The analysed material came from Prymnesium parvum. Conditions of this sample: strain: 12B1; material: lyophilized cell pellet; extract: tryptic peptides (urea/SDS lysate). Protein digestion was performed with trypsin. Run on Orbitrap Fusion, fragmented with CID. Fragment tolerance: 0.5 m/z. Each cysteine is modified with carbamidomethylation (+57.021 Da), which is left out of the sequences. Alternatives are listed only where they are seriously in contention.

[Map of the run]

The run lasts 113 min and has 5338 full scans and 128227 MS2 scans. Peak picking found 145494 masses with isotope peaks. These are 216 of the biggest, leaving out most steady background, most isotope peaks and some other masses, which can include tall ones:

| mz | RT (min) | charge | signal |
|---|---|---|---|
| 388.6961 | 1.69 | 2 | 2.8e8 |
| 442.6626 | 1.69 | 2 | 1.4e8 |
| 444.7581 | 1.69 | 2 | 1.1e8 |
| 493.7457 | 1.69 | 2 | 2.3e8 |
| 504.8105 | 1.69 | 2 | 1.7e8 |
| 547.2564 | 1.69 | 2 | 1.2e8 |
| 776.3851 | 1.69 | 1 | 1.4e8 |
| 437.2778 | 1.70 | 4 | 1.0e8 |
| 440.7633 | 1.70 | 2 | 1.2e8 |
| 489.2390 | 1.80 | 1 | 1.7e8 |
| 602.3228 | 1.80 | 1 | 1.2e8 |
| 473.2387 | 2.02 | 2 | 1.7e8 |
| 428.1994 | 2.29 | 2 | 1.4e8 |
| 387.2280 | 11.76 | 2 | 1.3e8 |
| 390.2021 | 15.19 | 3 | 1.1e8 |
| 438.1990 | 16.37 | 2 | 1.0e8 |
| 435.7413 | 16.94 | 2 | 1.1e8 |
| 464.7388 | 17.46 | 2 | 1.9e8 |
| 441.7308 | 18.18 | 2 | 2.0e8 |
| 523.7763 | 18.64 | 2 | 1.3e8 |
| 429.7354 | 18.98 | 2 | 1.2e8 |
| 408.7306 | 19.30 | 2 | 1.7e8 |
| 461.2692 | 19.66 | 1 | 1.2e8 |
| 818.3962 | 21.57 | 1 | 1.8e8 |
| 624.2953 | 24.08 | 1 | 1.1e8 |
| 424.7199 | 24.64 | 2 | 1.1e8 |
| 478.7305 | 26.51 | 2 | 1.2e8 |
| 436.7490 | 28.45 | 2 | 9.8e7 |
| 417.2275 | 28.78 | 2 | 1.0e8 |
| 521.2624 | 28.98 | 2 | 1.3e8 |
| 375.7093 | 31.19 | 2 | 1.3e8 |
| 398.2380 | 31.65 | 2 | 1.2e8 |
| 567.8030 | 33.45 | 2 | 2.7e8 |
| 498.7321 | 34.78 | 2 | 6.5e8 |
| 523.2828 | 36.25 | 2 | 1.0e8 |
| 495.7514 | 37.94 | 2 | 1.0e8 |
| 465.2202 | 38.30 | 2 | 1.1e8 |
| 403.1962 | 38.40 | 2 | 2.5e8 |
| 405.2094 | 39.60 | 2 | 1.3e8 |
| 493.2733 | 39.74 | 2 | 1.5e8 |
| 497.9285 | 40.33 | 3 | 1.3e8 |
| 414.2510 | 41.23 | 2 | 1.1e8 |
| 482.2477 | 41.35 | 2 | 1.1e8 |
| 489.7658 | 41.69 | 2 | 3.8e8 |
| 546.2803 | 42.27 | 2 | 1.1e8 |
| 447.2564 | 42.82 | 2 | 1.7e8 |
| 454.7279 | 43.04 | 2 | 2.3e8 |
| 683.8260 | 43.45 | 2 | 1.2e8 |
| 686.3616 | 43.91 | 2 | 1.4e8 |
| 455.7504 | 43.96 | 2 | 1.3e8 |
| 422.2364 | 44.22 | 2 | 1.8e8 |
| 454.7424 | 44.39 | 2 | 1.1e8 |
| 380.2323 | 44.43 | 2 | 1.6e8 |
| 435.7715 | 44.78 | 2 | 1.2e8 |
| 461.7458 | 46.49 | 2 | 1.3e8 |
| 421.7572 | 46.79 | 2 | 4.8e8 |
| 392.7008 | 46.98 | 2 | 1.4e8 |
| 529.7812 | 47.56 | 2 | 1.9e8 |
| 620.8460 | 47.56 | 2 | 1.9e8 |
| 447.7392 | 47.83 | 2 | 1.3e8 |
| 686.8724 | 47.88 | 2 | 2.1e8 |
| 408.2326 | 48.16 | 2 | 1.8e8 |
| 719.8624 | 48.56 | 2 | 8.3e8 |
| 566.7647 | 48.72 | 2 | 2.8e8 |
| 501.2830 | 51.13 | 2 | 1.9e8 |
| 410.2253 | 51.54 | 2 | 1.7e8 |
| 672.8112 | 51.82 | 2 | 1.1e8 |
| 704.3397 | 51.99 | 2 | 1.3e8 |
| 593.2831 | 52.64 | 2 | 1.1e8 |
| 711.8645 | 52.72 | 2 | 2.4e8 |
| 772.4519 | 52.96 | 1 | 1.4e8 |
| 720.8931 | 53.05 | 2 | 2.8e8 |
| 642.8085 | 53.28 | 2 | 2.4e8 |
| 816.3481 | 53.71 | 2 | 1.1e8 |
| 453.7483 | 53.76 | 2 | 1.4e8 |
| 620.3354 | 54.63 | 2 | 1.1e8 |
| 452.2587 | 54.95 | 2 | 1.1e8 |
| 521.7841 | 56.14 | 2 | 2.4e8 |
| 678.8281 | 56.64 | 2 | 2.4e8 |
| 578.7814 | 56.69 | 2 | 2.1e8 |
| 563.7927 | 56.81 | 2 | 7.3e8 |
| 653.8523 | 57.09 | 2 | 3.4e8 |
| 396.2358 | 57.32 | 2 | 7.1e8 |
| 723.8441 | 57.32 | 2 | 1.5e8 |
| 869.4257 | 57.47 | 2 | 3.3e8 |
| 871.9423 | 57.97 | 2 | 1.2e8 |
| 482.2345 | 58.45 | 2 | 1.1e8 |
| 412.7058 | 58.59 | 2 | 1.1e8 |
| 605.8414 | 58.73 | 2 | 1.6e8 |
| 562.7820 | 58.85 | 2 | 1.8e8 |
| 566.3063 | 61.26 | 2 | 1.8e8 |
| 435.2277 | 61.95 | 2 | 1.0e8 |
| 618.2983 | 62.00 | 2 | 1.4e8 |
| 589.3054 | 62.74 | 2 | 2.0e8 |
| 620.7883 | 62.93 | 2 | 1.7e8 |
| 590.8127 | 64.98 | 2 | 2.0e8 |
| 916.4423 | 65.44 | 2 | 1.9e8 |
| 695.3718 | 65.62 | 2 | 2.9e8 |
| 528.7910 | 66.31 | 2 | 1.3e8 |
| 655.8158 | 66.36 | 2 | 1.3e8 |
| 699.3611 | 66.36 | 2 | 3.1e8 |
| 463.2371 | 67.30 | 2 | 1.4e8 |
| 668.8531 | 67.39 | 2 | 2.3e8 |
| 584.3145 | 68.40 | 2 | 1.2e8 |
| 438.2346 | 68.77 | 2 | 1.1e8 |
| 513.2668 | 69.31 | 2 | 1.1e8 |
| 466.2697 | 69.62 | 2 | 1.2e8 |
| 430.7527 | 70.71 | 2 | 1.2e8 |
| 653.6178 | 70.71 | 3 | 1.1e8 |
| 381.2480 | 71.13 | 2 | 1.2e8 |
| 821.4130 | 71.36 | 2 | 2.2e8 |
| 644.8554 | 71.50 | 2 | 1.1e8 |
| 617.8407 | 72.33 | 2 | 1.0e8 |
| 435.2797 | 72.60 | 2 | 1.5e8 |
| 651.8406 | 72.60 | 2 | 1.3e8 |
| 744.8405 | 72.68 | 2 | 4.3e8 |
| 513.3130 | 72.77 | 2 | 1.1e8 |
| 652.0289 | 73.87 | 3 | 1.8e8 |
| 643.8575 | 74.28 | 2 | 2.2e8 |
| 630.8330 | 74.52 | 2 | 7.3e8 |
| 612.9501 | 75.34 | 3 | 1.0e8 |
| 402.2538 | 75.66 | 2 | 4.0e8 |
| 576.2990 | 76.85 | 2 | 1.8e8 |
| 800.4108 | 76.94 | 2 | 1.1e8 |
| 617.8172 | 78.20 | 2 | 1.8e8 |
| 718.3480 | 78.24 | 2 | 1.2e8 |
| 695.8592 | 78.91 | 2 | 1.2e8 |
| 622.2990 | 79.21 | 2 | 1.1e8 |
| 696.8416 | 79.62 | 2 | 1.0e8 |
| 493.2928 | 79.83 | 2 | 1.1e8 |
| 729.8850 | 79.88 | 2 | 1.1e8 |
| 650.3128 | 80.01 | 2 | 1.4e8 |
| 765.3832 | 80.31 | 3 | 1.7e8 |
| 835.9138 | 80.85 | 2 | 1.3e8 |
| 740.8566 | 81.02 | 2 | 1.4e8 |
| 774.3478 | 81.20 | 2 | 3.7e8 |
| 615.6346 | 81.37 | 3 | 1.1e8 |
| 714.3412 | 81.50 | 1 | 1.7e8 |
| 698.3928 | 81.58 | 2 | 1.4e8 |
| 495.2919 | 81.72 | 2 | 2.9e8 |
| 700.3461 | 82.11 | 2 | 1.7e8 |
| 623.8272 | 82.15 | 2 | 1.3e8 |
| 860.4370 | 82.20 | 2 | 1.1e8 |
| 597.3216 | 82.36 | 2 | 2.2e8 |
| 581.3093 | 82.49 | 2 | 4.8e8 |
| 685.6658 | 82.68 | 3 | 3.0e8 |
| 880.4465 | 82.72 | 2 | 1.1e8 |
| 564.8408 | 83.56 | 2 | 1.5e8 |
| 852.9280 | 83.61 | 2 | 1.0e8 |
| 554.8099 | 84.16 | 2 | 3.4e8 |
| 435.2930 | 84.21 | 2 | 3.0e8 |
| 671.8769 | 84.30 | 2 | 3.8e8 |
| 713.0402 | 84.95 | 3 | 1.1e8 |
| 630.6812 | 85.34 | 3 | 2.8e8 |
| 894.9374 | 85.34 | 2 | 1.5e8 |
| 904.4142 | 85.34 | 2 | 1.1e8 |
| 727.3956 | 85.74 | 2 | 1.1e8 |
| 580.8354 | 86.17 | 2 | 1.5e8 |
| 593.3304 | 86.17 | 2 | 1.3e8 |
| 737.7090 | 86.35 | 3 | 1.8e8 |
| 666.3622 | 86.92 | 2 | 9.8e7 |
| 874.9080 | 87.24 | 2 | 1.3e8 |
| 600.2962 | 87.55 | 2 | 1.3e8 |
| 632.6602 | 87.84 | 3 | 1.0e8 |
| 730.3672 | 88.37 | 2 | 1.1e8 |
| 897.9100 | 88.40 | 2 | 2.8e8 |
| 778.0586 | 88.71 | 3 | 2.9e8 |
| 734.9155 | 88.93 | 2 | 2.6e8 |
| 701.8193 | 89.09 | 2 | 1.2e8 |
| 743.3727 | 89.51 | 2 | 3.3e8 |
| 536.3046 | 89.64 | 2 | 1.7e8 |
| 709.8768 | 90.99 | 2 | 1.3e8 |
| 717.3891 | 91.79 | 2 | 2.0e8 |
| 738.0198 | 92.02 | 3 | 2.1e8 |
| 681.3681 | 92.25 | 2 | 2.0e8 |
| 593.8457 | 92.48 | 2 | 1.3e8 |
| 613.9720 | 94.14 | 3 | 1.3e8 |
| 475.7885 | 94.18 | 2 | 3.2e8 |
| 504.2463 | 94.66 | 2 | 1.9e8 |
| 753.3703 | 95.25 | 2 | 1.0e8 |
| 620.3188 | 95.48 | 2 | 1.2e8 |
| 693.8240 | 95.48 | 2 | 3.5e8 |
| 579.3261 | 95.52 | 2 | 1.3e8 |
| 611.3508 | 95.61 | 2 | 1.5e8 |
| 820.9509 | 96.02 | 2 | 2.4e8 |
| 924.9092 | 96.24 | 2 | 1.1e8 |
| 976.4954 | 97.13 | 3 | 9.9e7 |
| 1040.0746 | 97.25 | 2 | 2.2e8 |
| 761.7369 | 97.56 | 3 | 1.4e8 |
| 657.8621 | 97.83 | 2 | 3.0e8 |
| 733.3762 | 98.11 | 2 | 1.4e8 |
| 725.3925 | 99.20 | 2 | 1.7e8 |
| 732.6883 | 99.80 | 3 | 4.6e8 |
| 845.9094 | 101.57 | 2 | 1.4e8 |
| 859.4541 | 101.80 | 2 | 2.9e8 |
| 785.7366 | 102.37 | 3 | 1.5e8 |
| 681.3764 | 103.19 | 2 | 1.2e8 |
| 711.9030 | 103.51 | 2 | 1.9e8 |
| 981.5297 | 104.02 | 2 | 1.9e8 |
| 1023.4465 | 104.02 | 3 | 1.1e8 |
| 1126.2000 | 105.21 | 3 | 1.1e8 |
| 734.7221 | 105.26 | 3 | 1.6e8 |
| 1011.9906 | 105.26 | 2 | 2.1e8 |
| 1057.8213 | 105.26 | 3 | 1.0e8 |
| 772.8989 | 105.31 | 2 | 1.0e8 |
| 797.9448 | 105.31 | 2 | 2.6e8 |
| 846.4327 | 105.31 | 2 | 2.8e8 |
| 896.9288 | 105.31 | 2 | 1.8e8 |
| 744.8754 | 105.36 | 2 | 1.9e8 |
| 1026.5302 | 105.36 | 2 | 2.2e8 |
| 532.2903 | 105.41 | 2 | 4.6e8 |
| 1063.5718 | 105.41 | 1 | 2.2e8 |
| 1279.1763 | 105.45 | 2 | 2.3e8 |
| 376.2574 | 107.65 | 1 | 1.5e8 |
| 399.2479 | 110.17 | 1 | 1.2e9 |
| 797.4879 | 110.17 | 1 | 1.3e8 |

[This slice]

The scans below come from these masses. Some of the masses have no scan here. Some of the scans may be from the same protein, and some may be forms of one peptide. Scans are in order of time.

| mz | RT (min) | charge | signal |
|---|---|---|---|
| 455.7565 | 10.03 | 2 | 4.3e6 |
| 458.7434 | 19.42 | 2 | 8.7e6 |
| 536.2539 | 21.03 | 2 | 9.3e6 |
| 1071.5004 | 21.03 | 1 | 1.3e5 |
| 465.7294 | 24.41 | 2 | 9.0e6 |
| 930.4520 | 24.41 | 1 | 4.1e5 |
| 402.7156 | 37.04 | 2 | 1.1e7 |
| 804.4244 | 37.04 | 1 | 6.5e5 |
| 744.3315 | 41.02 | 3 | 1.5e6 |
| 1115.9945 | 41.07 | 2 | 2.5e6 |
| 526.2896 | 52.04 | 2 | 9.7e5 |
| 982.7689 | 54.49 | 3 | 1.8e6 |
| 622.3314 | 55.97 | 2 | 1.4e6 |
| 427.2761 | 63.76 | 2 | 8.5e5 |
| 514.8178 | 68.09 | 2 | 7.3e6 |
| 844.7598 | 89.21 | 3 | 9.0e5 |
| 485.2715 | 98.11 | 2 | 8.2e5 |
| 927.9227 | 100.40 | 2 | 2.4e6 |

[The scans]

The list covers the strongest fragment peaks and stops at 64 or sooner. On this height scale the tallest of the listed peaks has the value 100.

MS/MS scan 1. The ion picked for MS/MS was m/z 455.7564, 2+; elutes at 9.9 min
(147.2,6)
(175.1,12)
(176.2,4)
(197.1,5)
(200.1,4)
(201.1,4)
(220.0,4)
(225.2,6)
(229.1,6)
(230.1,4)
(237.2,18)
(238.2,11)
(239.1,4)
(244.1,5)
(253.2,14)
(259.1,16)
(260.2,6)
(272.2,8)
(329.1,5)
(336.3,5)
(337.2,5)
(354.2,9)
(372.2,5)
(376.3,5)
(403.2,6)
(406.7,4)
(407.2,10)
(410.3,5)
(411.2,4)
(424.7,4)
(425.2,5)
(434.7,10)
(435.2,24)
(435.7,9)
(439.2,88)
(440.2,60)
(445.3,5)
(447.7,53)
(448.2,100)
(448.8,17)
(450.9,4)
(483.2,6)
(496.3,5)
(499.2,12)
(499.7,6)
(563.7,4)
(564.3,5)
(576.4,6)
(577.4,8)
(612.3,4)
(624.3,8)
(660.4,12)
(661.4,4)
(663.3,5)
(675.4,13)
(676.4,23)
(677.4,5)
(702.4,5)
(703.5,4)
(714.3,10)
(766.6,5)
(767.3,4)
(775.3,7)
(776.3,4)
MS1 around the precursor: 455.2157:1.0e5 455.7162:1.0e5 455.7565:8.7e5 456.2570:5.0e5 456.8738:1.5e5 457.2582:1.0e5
Peptide call: no reliable match

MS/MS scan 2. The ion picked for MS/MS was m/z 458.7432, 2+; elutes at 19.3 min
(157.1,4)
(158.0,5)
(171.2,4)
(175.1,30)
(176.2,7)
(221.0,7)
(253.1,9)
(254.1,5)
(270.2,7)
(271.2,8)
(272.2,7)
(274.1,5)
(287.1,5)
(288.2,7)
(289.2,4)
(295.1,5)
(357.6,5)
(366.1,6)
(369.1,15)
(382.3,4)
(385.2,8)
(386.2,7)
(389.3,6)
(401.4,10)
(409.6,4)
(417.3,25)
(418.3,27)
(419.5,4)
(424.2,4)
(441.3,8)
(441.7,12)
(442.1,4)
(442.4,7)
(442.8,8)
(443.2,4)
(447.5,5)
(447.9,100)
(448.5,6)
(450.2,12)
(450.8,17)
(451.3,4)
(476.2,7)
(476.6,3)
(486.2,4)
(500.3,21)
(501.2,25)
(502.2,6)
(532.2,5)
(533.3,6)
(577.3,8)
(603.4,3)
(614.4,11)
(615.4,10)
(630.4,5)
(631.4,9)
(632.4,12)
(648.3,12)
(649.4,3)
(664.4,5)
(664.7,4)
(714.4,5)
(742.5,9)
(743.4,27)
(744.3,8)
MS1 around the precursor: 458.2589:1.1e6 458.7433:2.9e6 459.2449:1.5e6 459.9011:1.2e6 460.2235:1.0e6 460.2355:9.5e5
Peptide call: REVDELR
Probability correct: 15%
Next best: REVDEIR (15%); anything else (70%)
The I/L forms fit the peaks equally well.
From: Uncharacterized protein (AB1Y20_003975, A0AB34J8F4), if the peptide is right
Fragment annotation (first sequence):
mz,ion
175.1,y1
271.2,y2-NH3
288.2,y2
385.2,b3
417.3,y3
500.3,b4
614.4,y5-NH3
631.4,y5
714.4,a6
742.5,b6
743.4,y6-NH3
744.3,y6-NH3 isotope

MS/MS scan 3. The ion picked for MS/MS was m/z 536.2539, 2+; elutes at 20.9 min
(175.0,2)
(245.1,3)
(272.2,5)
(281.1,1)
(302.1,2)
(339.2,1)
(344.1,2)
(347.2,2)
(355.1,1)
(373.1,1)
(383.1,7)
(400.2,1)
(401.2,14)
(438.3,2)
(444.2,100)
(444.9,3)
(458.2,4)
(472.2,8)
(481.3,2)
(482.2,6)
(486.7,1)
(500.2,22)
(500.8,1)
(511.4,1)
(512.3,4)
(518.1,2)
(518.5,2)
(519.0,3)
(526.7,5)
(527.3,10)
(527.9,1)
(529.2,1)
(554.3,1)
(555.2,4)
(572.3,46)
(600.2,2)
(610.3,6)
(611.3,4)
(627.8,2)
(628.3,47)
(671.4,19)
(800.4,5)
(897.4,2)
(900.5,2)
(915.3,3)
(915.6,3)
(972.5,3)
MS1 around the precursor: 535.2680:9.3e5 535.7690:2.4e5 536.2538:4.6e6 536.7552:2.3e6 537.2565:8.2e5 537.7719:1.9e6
Peptide call: VGDEVQPGDR
Probability correct: 99%
Next best: n/a
From: Lipoyl-binding domain-containing protein (AB1Y20_006691, A0AB34J1H3)
Fragment annotation:
mz,ion
347.2,y3
383.1,b4-H2O
401.2,b4
444.2,y4
458.2,y8 2+
472.2,a5
482.2,b5-H2O
500.2,b5
527.3,parent-H2O 2+
555.2,y5-NH3
572.3,y5
610.3,b6-H2O
628.3,b6
671.4,y6
800.4,y7
972.5,y9

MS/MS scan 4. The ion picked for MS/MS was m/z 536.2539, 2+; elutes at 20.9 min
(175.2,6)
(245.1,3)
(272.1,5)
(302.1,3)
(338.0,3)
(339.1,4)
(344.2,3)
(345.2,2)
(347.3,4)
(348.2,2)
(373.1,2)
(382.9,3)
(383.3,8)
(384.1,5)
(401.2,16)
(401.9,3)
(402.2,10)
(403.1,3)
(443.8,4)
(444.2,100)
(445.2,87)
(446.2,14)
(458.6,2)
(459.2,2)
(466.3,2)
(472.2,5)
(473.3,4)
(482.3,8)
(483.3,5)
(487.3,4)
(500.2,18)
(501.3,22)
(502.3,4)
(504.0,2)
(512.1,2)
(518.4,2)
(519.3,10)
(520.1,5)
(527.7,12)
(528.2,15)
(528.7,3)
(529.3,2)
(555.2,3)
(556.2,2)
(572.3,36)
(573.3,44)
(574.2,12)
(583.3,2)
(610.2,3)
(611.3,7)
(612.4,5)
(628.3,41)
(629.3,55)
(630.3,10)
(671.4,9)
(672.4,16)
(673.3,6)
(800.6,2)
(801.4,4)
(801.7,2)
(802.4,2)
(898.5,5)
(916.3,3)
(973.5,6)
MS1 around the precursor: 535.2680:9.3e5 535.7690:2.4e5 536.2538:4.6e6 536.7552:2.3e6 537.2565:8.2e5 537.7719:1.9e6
Same precursor as scan 3 and at about the same time. Shared peaks include that scan's b4, b5, b6, y3, y4, y5 and y6.
Peptide call: VGDEVQPGDR
Probability correct: 99%
Next best: n/a
From: Lipoyl-binding domain-containing protein (AB1Y20_006691, A0AB34J1H3)
Fragment annotation:
mz,ion
175.2,y1
347.3,y3
373.1,a4
383.3,b4-H2O
401.2,b4
444.2,y4
472.2,a5
482.3,b5-H2O
500.2,b5
528.2,parent-NH3 2+
572.3,y5
611.3,b6-NH3
628.3,b6
671.4,y6
898.5,y8-NH3

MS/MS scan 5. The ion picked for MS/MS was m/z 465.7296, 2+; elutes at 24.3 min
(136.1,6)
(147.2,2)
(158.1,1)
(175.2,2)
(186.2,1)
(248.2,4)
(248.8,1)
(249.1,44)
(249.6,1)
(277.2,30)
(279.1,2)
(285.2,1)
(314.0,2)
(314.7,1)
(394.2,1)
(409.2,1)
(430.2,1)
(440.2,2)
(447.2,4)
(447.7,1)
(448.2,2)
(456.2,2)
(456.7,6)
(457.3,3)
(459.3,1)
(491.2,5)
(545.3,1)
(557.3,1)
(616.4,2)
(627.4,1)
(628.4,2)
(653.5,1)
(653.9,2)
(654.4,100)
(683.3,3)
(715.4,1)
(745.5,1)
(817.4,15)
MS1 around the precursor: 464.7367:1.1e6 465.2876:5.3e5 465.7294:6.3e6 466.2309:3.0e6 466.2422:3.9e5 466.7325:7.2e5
Peptide call: IYYNETK
Probability correct: 99%
Next best: n/a
From: Lipoyl-binding domain-containing protein (AB1Y20_006691, A0AB34J1H3)
Fragment annotation:
mz,ion
136.1,imm Y
147.2,y1
248.2,y2
249.1,a2
277.2,b2
456.7,parent-H2O 2+
491.2,y4
654.4,y5
683.3,b5
817.4,y6

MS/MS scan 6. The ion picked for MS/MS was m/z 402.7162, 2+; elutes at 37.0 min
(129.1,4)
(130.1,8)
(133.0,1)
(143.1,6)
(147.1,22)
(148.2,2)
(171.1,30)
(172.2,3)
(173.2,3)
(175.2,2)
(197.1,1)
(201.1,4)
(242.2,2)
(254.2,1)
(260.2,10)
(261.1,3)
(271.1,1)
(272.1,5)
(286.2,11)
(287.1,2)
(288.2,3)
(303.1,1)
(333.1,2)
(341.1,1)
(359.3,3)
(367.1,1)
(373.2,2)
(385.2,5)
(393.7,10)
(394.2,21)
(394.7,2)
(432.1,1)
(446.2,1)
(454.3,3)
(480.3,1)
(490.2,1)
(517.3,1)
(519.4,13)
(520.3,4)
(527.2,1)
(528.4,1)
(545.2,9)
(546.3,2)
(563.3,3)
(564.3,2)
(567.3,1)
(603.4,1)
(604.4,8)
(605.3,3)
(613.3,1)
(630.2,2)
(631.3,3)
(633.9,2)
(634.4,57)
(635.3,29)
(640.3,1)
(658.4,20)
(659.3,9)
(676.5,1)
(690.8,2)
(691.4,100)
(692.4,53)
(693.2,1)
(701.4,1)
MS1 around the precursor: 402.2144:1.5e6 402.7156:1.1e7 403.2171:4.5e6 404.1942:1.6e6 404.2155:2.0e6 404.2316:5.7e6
Peptide call: LGDCVLK
Probability correct: 99%
Next best: n/a
From: Uncharacterized protein (AB1Y20_015322, A0AB34K049)
Fragment annotation:
mz,ion
129.1,y1-H2O
130.1,y1-NH3
143.1,a2
147.1,y1
171.1,b2
242.2,y2-H2O
260.2,y2
286.2,b3
359.3,y3
393.7,parent-H2O 2+
519.4,y4
520.3,y4 isotope
545.2,b5
546.3,b5 isotope
634.4,y5
635.3,y5 isotope
658.4,b6
659.3,b6 isotope
691.4,y6
692.4,y6 isotope

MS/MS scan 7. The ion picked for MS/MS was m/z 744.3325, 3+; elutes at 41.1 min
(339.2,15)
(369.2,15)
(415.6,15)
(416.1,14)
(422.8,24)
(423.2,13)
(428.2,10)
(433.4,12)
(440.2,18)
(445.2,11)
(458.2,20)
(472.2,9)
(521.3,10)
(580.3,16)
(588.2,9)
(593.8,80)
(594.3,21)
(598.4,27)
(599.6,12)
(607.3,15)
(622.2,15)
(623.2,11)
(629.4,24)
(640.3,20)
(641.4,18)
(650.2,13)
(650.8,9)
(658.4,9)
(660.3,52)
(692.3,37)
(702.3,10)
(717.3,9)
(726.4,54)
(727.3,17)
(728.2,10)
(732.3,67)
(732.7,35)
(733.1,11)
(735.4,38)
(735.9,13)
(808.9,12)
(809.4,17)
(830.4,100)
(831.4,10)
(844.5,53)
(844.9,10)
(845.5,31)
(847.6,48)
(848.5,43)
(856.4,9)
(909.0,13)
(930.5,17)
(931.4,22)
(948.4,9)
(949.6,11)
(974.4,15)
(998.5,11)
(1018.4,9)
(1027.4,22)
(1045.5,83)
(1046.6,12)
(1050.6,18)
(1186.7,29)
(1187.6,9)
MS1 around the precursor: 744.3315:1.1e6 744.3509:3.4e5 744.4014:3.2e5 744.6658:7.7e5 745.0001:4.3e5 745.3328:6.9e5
Peptide call: EAEGATASGEAAPASTPADEAEAK
Probability correct: 90%
Next best: n/a
From: Uncharacterized protein (AB1Y20_015322, A0AB34K049)
Fragment annotation:
mz,ion
369.2,b4-H2O
458.2,b5
593.8,y12 2+
598.4,b14-H2O 2+
607.3,b14 2+
629.4,y13 2+
650.8,b15 2+
692.3,b16-H2O 2+
717.3,b8
830.4,y8
831.4,y8 isotope
931.4,y9
974.4,b11
998.5,b22-H2O 2+
1018.4,y10
1045.5,b12
1046.6,b12 isotope
1186.7,y12
1187.6,y12 isotope

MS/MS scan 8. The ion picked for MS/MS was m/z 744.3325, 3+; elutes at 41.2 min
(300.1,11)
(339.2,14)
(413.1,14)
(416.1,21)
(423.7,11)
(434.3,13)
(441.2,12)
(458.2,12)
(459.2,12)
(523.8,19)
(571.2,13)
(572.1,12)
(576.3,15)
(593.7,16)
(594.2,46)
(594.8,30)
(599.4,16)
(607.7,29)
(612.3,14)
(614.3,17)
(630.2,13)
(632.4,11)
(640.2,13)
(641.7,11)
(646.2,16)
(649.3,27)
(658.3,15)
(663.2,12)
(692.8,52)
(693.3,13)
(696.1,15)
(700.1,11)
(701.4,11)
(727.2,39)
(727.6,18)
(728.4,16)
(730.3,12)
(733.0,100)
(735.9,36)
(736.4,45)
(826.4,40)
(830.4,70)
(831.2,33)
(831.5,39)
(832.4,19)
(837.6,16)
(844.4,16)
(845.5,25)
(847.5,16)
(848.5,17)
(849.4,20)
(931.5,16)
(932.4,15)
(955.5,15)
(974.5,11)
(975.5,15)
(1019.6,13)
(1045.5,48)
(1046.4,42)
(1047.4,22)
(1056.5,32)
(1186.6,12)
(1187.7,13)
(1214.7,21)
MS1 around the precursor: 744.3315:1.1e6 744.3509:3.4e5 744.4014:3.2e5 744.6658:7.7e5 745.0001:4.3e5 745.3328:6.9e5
The same precursor as scan 7 and at about the same time. Recurring here: scan 7's b5, b11, b12, b14 2+, y8, y9, y12 and y12 2+.
Peptide call: EAEGATASGEAAPASTPADEAEAK
Probability correct: 90%
Next best: n/a
From: Uncharacterized protein (AB1Y20_015322, A0AB34K049)
Fragment annotation:
mz,ion
458.2,b5
594.2,y12 2+
607.7,b14 2+
612.3,b7-H2O
630.2,b7
701.4,b16 2+
830.4,y8
931.5,y9
974.5,b11
1045.5,b12
1186.6,y12

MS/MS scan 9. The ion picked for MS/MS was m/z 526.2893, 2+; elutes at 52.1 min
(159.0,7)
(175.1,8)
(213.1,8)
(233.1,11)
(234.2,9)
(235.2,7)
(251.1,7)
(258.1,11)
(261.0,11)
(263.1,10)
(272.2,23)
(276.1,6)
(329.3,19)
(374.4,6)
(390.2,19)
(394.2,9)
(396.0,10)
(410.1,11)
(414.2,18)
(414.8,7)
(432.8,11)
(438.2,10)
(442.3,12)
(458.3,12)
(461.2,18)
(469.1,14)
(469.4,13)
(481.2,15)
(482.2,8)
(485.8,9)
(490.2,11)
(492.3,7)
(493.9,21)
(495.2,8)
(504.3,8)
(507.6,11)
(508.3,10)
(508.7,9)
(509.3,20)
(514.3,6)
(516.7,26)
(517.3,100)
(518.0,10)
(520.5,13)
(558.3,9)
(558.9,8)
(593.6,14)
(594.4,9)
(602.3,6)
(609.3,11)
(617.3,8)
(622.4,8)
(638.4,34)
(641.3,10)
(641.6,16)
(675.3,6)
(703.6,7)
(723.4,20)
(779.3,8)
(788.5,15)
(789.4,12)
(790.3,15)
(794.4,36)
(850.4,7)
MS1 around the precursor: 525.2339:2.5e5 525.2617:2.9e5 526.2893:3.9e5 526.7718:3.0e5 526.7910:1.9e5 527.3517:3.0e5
Peptide call: TGVATTFINK
Probability correct: 99%
Next best: n/a
From: RNA helicase (AB1Y20_000255, A0AB34K8I4)
Fragment annotation:
mz,ion
159.0,b2
258.1,b3
261.0,y2
329.3,b4
374.4,y3
504.3,y4-NH3
514.3,b6-NH3
517.3,parent-H2O 2+
622.4,y5
723.4,y6
794.4,y7

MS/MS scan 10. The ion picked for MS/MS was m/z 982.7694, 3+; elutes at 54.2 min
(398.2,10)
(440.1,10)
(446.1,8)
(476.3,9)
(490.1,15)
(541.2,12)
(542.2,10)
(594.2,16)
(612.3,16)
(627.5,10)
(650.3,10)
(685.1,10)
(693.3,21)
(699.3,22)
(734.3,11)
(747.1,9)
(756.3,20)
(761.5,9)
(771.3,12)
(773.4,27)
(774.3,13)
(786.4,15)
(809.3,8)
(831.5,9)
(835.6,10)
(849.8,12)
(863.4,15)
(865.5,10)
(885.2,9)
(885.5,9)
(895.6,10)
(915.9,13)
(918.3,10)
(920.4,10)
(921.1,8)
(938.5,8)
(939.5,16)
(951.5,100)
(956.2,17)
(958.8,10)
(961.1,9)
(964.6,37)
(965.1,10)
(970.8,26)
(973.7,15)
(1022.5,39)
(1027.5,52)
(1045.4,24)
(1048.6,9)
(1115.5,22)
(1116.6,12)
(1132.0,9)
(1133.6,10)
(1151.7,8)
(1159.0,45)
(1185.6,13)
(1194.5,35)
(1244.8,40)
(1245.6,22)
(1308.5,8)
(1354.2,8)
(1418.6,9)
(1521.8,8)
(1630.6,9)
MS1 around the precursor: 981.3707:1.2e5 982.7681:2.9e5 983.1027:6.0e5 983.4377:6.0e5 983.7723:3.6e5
Peptide call: EAEGATASGEAAPASTPADEAEAKTEEAER
Probability correct: 90%
Next best: n/a
From: Uncharacterized protein (AB1Y20_015322, A0AB34K049)
Fragment annotation:
mz,ion
440.1,b5-H2O
541.2,b6-H2O
612.3,b7-H2O
699.3,b8-H2O
734.3,y6
756.3,b9-H2O
773.4,y14 2+ or y23 3+
951.5,y18 2+
1022.5,y20 2+
1027.5,b12-H2O
1045.4,b12
1115.5,y22 2+ or y10-H2O
1133.6,y10
1159.0,y23 2+
1185.6,y24-H2O 2+ or a14
1194.5,y24 2+
1244.8,y25 2+

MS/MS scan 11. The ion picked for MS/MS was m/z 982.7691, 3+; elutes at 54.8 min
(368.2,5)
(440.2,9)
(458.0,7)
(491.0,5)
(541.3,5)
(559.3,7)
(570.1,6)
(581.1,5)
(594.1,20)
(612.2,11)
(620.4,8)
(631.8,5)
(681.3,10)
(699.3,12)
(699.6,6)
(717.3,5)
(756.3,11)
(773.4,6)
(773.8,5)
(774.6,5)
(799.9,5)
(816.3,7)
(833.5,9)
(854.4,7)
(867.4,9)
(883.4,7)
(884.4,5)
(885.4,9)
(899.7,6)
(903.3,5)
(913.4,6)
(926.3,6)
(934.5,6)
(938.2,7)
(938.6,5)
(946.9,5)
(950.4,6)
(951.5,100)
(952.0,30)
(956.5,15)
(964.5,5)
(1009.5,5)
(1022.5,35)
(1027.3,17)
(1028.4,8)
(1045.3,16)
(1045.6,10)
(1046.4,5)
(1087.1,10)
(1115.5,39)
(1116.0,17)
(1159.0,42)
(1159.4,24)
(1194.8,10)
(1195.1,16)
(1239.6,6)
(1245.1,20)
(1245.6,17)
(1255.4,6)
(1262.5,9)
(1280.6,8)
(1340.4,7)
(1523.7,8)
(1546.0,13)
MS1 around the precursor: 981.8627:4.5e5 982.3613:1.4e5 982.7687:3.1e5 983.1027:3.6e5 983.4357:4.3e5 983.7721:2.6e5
Same precursor as scan 10. The peaks in common include that scan's b12, y18 2+, y20 2+, y23 2+, y24 2+ and y25 2+.
Peptide call: EAEGATASGEAAPASTPADEAEAKTEEAER
Probability correct: 90%
Next best: n/a
From: Uncharacterized protein (AB1Y20_015322, A0AB34K049)
Fragment annotation:
mz,ion
440.2,b5-H2O
541.3,b6-H2O
559.3,b6
854.4,y26 3+
867.4,y16 2+ or y27-H2O 3+
885.4,b10-H2O
951.5,y18 2+
956.5,b11-H2O
1022.5,y20 2+
1045.6,b12
1046.4,b12 isotope
1087.1,y21 2+
1115.5,y22 2+
1159.0,y23 2+
1194.8,y24 2+
1245.1,y25 2+
1262.5,y11
1280.6,y26 2+
1546.0,y14

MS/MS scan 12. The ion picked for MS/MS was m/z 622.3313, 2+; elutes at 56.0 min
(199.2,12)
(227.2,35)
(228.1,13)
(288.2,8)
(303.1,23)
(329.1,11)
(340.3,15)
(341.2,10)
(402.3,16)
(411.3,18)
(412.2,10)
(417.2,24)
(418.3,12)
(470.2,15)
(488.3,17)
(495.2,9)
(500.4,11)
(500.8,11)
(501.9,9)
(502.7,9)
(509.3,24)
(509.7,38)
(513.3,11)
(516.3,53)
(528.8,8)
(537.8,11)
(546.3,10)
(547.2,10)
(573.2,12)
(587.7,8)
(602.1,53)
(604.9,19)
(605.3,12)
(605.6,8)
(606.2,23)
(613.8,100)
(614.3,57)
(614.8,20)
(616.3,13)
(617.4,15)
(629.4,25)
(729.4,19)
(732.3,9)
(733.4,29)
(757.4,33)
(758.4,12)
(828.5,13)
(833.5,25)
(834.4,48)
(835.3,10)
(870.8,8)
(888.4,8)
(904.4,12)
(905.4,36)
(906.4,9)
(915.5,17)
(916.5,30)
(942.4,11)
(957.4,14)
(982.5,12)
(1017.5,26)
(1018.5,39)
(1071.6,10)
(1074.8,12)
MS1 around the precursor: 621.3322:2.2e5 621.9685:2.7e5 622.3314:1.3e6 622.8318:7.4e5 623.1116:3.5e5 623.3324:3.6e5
Peptide call: LLLATDAEGNAR
Probability correct: 99%
Next best: n/a
From: RRM domain-containing protein (AB1Y20_001944, A0AB34JA90)
Fragment annotation:
mz,ion
199.2,a2
227.2,b2
340.3,b3
411.3,b4
417.2,y4
509.7,y10 2+
546.3,y5
613.8,parent-H2O 2+
614.3,parent-NH3 2+
617.4,y6
732.3,y7
833.5,y8
904.4,y9
1017.5,y10

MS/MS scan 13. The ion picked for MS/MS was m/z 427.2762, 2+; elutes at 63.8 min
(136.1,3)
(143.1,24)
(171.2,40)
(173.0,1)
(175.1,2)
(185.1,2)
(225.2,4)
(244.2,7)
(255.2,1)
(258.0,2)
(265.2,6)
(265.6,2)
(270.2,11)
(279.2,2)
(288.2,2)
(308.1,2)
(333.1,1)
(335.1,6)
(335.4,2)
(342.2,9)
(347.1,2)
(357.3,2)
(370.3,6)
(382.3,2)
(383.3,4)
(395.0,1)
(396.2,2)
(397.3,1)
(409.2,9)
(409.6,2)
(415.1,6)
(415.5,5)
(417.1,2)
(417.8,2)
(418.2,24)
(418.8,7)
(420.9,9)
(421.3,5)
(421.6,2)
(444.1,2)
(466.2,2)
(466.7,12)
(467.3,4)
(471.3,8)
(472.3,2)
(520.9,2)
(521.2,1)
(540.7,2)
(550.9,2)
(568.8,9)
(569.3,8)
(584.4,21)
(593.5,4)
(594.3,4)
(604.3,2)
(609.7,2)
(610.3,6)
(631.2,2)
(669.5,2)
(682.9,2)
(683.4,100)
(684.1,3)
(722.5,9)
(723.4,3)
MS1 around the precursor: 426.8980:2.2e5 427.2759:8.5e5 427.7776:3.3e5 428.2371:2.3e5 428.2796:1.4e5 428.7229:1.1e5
Peptide call: AVVINLPK
Probability correct: 99%
Next best: n/a
From: Glycosyl transferase family 25 domain-containing protein (AB1Y20_003126, A0AB34JAI3)
Fragment annotation:
mz,ion
143.1,a2
171.2,b2
244.2,y2
270.2,b3
342.2,y6 2+
357.3,y3
383.3,b4
418.2,parent-H2O 2+
471.3,y4
472.3,y4 isotope
584.4,y5
593.5,b6-NH3
610.3,b6
683.4,y6

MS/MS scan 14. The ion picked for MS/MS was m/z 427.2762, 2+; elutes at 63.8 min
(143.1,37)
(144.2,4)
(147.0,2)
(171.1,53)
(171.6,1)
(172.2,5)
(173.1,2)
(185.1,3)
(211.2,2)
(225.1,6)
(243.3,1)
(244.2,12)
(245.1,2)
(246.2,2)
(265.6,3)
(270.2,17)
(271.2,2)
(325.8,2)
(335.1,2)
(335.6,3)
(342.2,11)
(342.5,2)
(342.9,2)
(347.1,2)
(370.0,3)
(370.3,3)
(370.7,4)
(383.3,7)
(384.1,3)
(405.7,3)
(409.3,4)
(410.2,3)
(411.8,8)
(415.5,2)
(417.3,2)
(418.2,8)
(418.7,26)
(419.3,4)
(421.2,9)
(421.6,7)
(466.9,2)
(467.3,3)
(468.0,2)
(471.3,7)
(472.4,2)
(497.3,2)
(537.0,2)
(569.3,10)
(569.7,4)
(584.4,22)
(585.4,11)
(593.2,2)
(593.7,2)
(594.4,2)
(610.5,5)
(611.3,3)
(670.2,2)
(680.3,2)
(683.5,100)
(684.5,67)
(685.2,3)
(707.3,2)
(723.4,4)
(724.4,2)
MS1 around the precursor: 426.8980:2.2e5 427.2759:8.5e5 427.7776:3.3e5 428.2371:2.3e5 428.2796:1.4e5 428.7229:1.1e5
Same precursor as scan 13 and at about the same time. The peaks in common include that scan's b3, b4, b6, y2, y4, y5, y6 and y6 2+.
Peptide call: AVVINLPK
Probability correct: 99%
Next best: n/a
From: Glycosyl transferase family 25 domain-containing protein (AB1Y20_003126, A0AB34JAI3)
Fragment annotation:
mz,ion
143.1,a2
147.0,y1
171.1,b2
244.2,y2
270.2,b3
342.2,y6 2+
383.3,b4
418.2,parent-H2O 2+
471.3,y4
472.4,y4 isotope
584.4,y5
585.4,y5 isotope
610.5,b6
683.5,y6

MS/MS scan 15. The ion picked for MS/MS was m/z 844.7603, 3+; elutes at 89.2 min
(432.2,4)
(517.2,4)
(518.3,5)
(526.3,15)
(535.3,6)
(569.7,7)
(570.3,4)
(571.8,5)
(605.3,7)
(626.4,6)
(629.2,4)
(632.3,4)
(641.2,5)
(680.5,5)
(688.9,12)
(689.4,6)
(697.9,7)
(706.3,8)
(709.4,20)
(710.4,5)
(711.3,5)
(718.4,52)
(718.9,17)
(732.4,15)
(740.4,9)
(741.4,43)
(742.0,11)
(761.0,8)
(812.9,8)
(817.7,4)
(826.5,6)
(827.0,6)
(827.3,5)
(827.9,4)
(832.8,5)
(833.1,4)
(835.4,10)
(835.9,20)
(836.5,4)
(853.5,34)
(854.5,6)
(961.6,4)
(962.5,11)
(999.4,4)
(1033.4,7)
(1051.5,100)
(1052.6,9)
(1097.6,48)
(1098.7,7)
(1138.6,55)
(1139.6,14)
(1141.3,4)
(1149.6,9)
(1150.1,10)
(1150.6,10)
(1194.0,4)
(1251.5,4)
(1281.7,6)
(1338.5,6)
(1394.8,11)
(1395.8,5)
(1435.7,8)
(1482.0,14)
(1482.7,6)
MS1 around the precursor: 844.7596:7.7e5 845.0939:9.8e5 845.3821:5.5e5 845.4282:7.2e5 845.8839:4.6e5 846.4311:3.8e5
Peptide call: AYPAHTVLPFPSLSPTM[Oxidation]TSGNISK
Probability correct: 80%
Next best: AYPAHTVLPFPSLSP[Oxidation]TMTSGNISK (20%)
Positional isomers that this scan does not fully resolve.
From: Lipoyl-binding domain-containing protein (AB1Y20_006691, A0AB34J1H3)
Fragment annotation (first sequence):
mz,ion
518.3,y5
526.3,y10 2+
605.3,y6
626.4,y12 2+
632.3,b12-H2O 2+
688.9,b13-H2O 2+
697.9,b13 2+
706.3,y7
709.4,y14-H2O 2+
718.4,y14 2+
732.4,b14-H2O 2+
740.4,b7
741.4,b14 2+
835.4,y8-H2O or b8-H2O
853.5,b8 or y8
1033.4,y10-H2O
1051.5,y10
1052.6,y10 isotope
1097.6,b10
1098.7,b10 isotope
1138.6,y11
1139.6,y11 isotope
1149.6,y22 2+
1251.5,y12
1281.7,b12
1394.8,b13
1395.8,b13 isotope
1435.7,y14
1482.0,b14

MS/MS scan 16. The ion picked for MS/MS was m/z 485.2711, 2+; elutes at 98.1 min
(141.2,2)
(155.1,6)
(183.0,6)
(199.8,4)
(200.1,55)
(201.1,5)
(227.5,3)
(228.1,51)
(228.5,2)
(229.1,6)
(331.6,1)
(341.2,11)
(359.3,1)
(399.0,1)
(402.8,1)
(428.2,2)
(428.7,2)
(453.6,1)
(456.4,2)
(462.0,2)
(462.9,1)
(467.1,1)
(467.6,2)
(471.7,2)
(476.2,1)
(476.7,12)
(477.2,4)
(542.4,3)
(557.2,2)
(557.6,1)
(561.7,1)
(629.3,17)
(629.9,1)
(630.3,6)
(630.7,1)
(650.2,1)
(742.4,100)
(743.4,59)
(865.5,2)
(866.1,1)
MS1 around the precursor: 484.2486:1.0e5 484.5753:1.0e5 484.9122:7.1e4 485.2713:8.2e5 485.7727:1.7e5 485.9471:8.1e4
Peptide call: NIISFFTK
Probability correct: 90%
Next best: n/a
From: RNA helicase (AB1Y20_000255, A0AB34K8I4)
Fragment annotation:
mz,ion
200.1,a2
228.1,b2
341.2,b3
428.7,y7 2+
542.4,y4
629.3,y5
742.4,y6
743.4,y6 isotope

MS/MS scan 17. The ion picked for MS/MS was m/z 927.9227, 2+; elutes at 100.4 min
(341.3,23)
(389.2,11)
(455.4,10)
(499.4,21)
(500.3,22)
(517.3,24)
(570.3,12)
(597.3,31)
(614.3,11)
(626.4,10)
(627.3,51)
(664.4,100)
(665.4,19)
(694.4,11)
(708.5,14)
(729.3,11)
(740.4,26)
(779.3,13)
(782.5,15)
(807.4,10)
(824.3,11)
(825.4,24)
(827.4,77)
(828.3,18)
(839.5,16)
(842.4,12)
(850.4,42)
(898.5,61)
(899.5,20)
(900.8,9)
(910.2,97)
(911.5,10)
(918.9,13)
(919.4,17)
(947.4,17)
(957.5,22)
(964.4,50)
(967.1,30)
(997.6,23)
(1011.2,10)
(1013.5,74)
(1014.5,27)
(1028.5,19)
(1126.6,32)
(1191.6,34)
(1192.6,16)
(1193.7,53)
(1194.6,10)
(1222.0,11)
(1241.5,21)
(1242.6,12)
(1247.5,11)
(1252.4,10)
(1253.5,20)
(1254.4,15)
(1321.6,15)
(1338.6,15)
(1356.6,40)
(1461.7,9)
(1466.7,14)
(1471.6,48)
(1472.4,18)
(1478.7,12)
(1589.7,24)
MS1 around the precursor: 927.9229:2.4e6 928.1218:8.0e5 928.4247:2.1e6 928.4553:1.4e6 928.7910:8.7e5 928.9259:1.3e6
Peptide call: VGNLDDDLDAYFQQGGK
Probability correct: 99%
Next best: n/a
From: RRM domain-containing protein (AB1Y20_001944, A0AB34JA90)
Fragment annotation:
mz,ion
389.2,y4
499.4,b5
500.3,y5-NH3
517.3,y5
597.3,b6-NH3
614.3,b6
664.4,y6
665.4,y6 isotope
729.3,b7
824.3,b8-H2O
825.4,b8-NH3
827.4,y7
828.3,y7 isotope
842.4,b8
898.5,y8
899.5,y8 isotope
918.9,parent-H2O 2+
957.5,b9
1013.5,y9
1014.5,y9 isotope
1028.5,b10
1126.6,y10
1191.6,b11
1192.6,b11 isotope
1241.5,y11
1242.6,y11 isotope
1321.6,b12-NH3
1338.6,b12
1356.6,y12
1466.7,b13
1471.6,y13
1472.4,y13 isotope

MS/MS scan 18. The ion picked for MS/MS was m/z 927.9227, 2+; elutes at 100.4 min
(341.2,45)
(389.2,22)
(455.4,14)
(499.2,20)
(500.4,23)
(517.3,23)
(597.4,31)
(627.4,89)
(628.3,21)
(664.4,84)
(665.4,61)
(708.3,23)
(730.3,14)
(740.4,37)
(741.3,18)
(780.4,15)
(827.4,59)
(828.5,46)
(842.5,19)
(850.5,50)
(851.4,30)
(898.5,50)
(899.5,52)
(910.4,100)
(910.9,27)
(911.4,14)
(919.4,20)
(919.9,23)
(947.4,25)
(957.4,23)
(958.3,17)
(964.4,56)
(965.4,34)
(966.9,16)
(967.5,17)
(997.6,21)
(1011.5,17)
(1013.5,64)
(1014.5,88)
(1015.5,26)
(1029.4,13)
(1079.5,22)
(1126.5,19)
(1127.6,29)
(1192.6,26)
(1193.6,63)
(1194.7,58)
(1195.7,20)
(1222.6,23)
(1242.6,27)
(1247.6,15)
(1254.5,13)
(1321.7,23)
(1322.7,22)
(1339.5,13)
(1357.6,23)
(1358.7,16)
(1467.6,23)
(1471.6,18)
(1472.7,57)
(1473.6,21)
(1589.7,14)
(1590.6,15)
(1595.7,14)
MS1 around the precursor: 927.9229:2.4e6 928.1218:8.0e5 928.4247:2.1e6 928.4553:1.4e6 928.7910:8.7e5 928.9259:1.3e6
The same precursor as scan 17 and at about the same time. Recurring here: scan 17's y4, y5, y6, y7, y8, y9, y10 and y13.
Peptide call: VGNLDDDLDAYFQQGGK
Probability correct: 99%
Next best: n/a
From: RRM domain-containing protein (AB1Y20_001944, A0AB34JA90)
Fragment annotation:
mz,ion
389.2,y4
499.2,b5
500.4,y5-NH3
517.3,y5
597.4,b6-NH3
664.4,y6
827.4,y7
842.5,b8
898.5,y8
957.4,b9
958.3,b9 isotope
1011.5,b10-NH3
1013.5,y9
1126.5,y10
1321.7,b12-NH3
1322.7,b12-NH3 isotope
1471.6,y13

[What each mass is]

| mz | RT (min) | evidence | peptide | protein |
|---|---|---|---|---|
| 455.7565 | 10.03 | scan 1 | unknown | - |
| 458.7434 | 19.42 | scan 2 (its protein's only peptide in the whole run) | REVDELR (only a guess) | Uncharacterized protein (A0AB34J8F4), if the peptide is right (rests on one peptide) |
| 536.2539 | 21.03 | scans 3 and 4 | VGDEVQPGDR | Lipoyl-binding domain-containing protein (A0AB34J1H3) |
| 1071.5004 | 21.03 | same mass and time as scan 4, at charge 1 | VGDEVQPGDR | Lipoyl-binding domain-containing protein (A0AB34J1H3) |
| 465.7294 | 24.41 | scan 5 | IYYNETK | Lipoyl-binding domain-containing protein (A0AB34J1H3) |
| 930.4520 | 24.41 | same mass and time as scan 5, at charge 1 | IYYNETK | Lipoyl-binding domain-containing protein (A0AB34J1H3) |
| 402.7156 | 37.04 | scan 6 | LGDCVLK | Uncharacterized protein (A0AB34K049) |
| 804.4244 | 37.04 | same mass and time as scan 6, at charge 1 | LGDCVLK | Uncharacterized protein (A0AB34K049) |
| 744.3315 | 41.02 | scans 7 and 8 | EAEGATASGEAAPASTPADEAEAK | Uncharacterized protein (A0AB34K049) |
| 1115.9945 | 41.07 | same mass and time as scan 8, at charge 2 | EAEGATASGEAAPASTPADEAEAK | Uncharacterized protein (A0AB34K049) |
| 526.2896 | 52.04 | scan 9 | TGVATTFINK | RNA helicase (A0AB34K8I4) |
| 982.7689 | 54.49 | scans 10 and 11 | EAEGATASGEAAPASTPADEAEAKTEEAER | Uncharacterized protein (A0AB34K049) |
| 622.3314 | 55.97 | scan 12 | LLLATDAEGNAR | RRM domain-containing protein (A0AB34JA90) |
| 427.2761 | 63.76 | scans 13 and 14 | AVVINLPK | Glycosyl transferase family 25 domain-containing protein (A0AB34JAI3) |
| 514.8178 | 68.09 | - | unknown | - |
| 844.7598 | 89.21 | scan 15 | AYPAHTVLPFPSLSPTM[Oxidation]TSGNISK (site uncertain) | Lipoyl-binding domain-containing protein (A0AB34J1H3) |
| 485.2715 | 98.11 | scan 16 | NIISFFTK | RNA helicase (A0AB34K8I4) |
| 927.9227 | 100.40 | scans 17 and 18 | VGNLDDDLDAYFQQGGK | RRM domain-containing protein (A0AB34JA90) |

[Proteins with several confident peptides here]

- Scans 3, 4, 5 and 15: 3 peptides of Lipoyl-binding domain-containing protein (AB1Y20_006691, A0AB34J1H3). These scans cover residues 17-40, 45-54 and 167-173 of its 178 residues.
- Scans 6, 7, 8, 10 and 11: 3 peptides of Uncharacterized protein (AB1Y20_015322, A0AB34K049). These scans cover residues 65-101 of its 136 residues.
- Scans 9 and 16: 2 peptides of RNA helicase (AB1Y20_000255, A0AB34K8I4). These scans cover residues 334-341 and 503-512 of its 603 residues.
- Scans 12, 17 and 18: 2 peptides of RRM domain-containing protein (AB1Y20_001944, A0AB34JA90). These scans cover residues 4-15 and 887-903 of its 907 residues.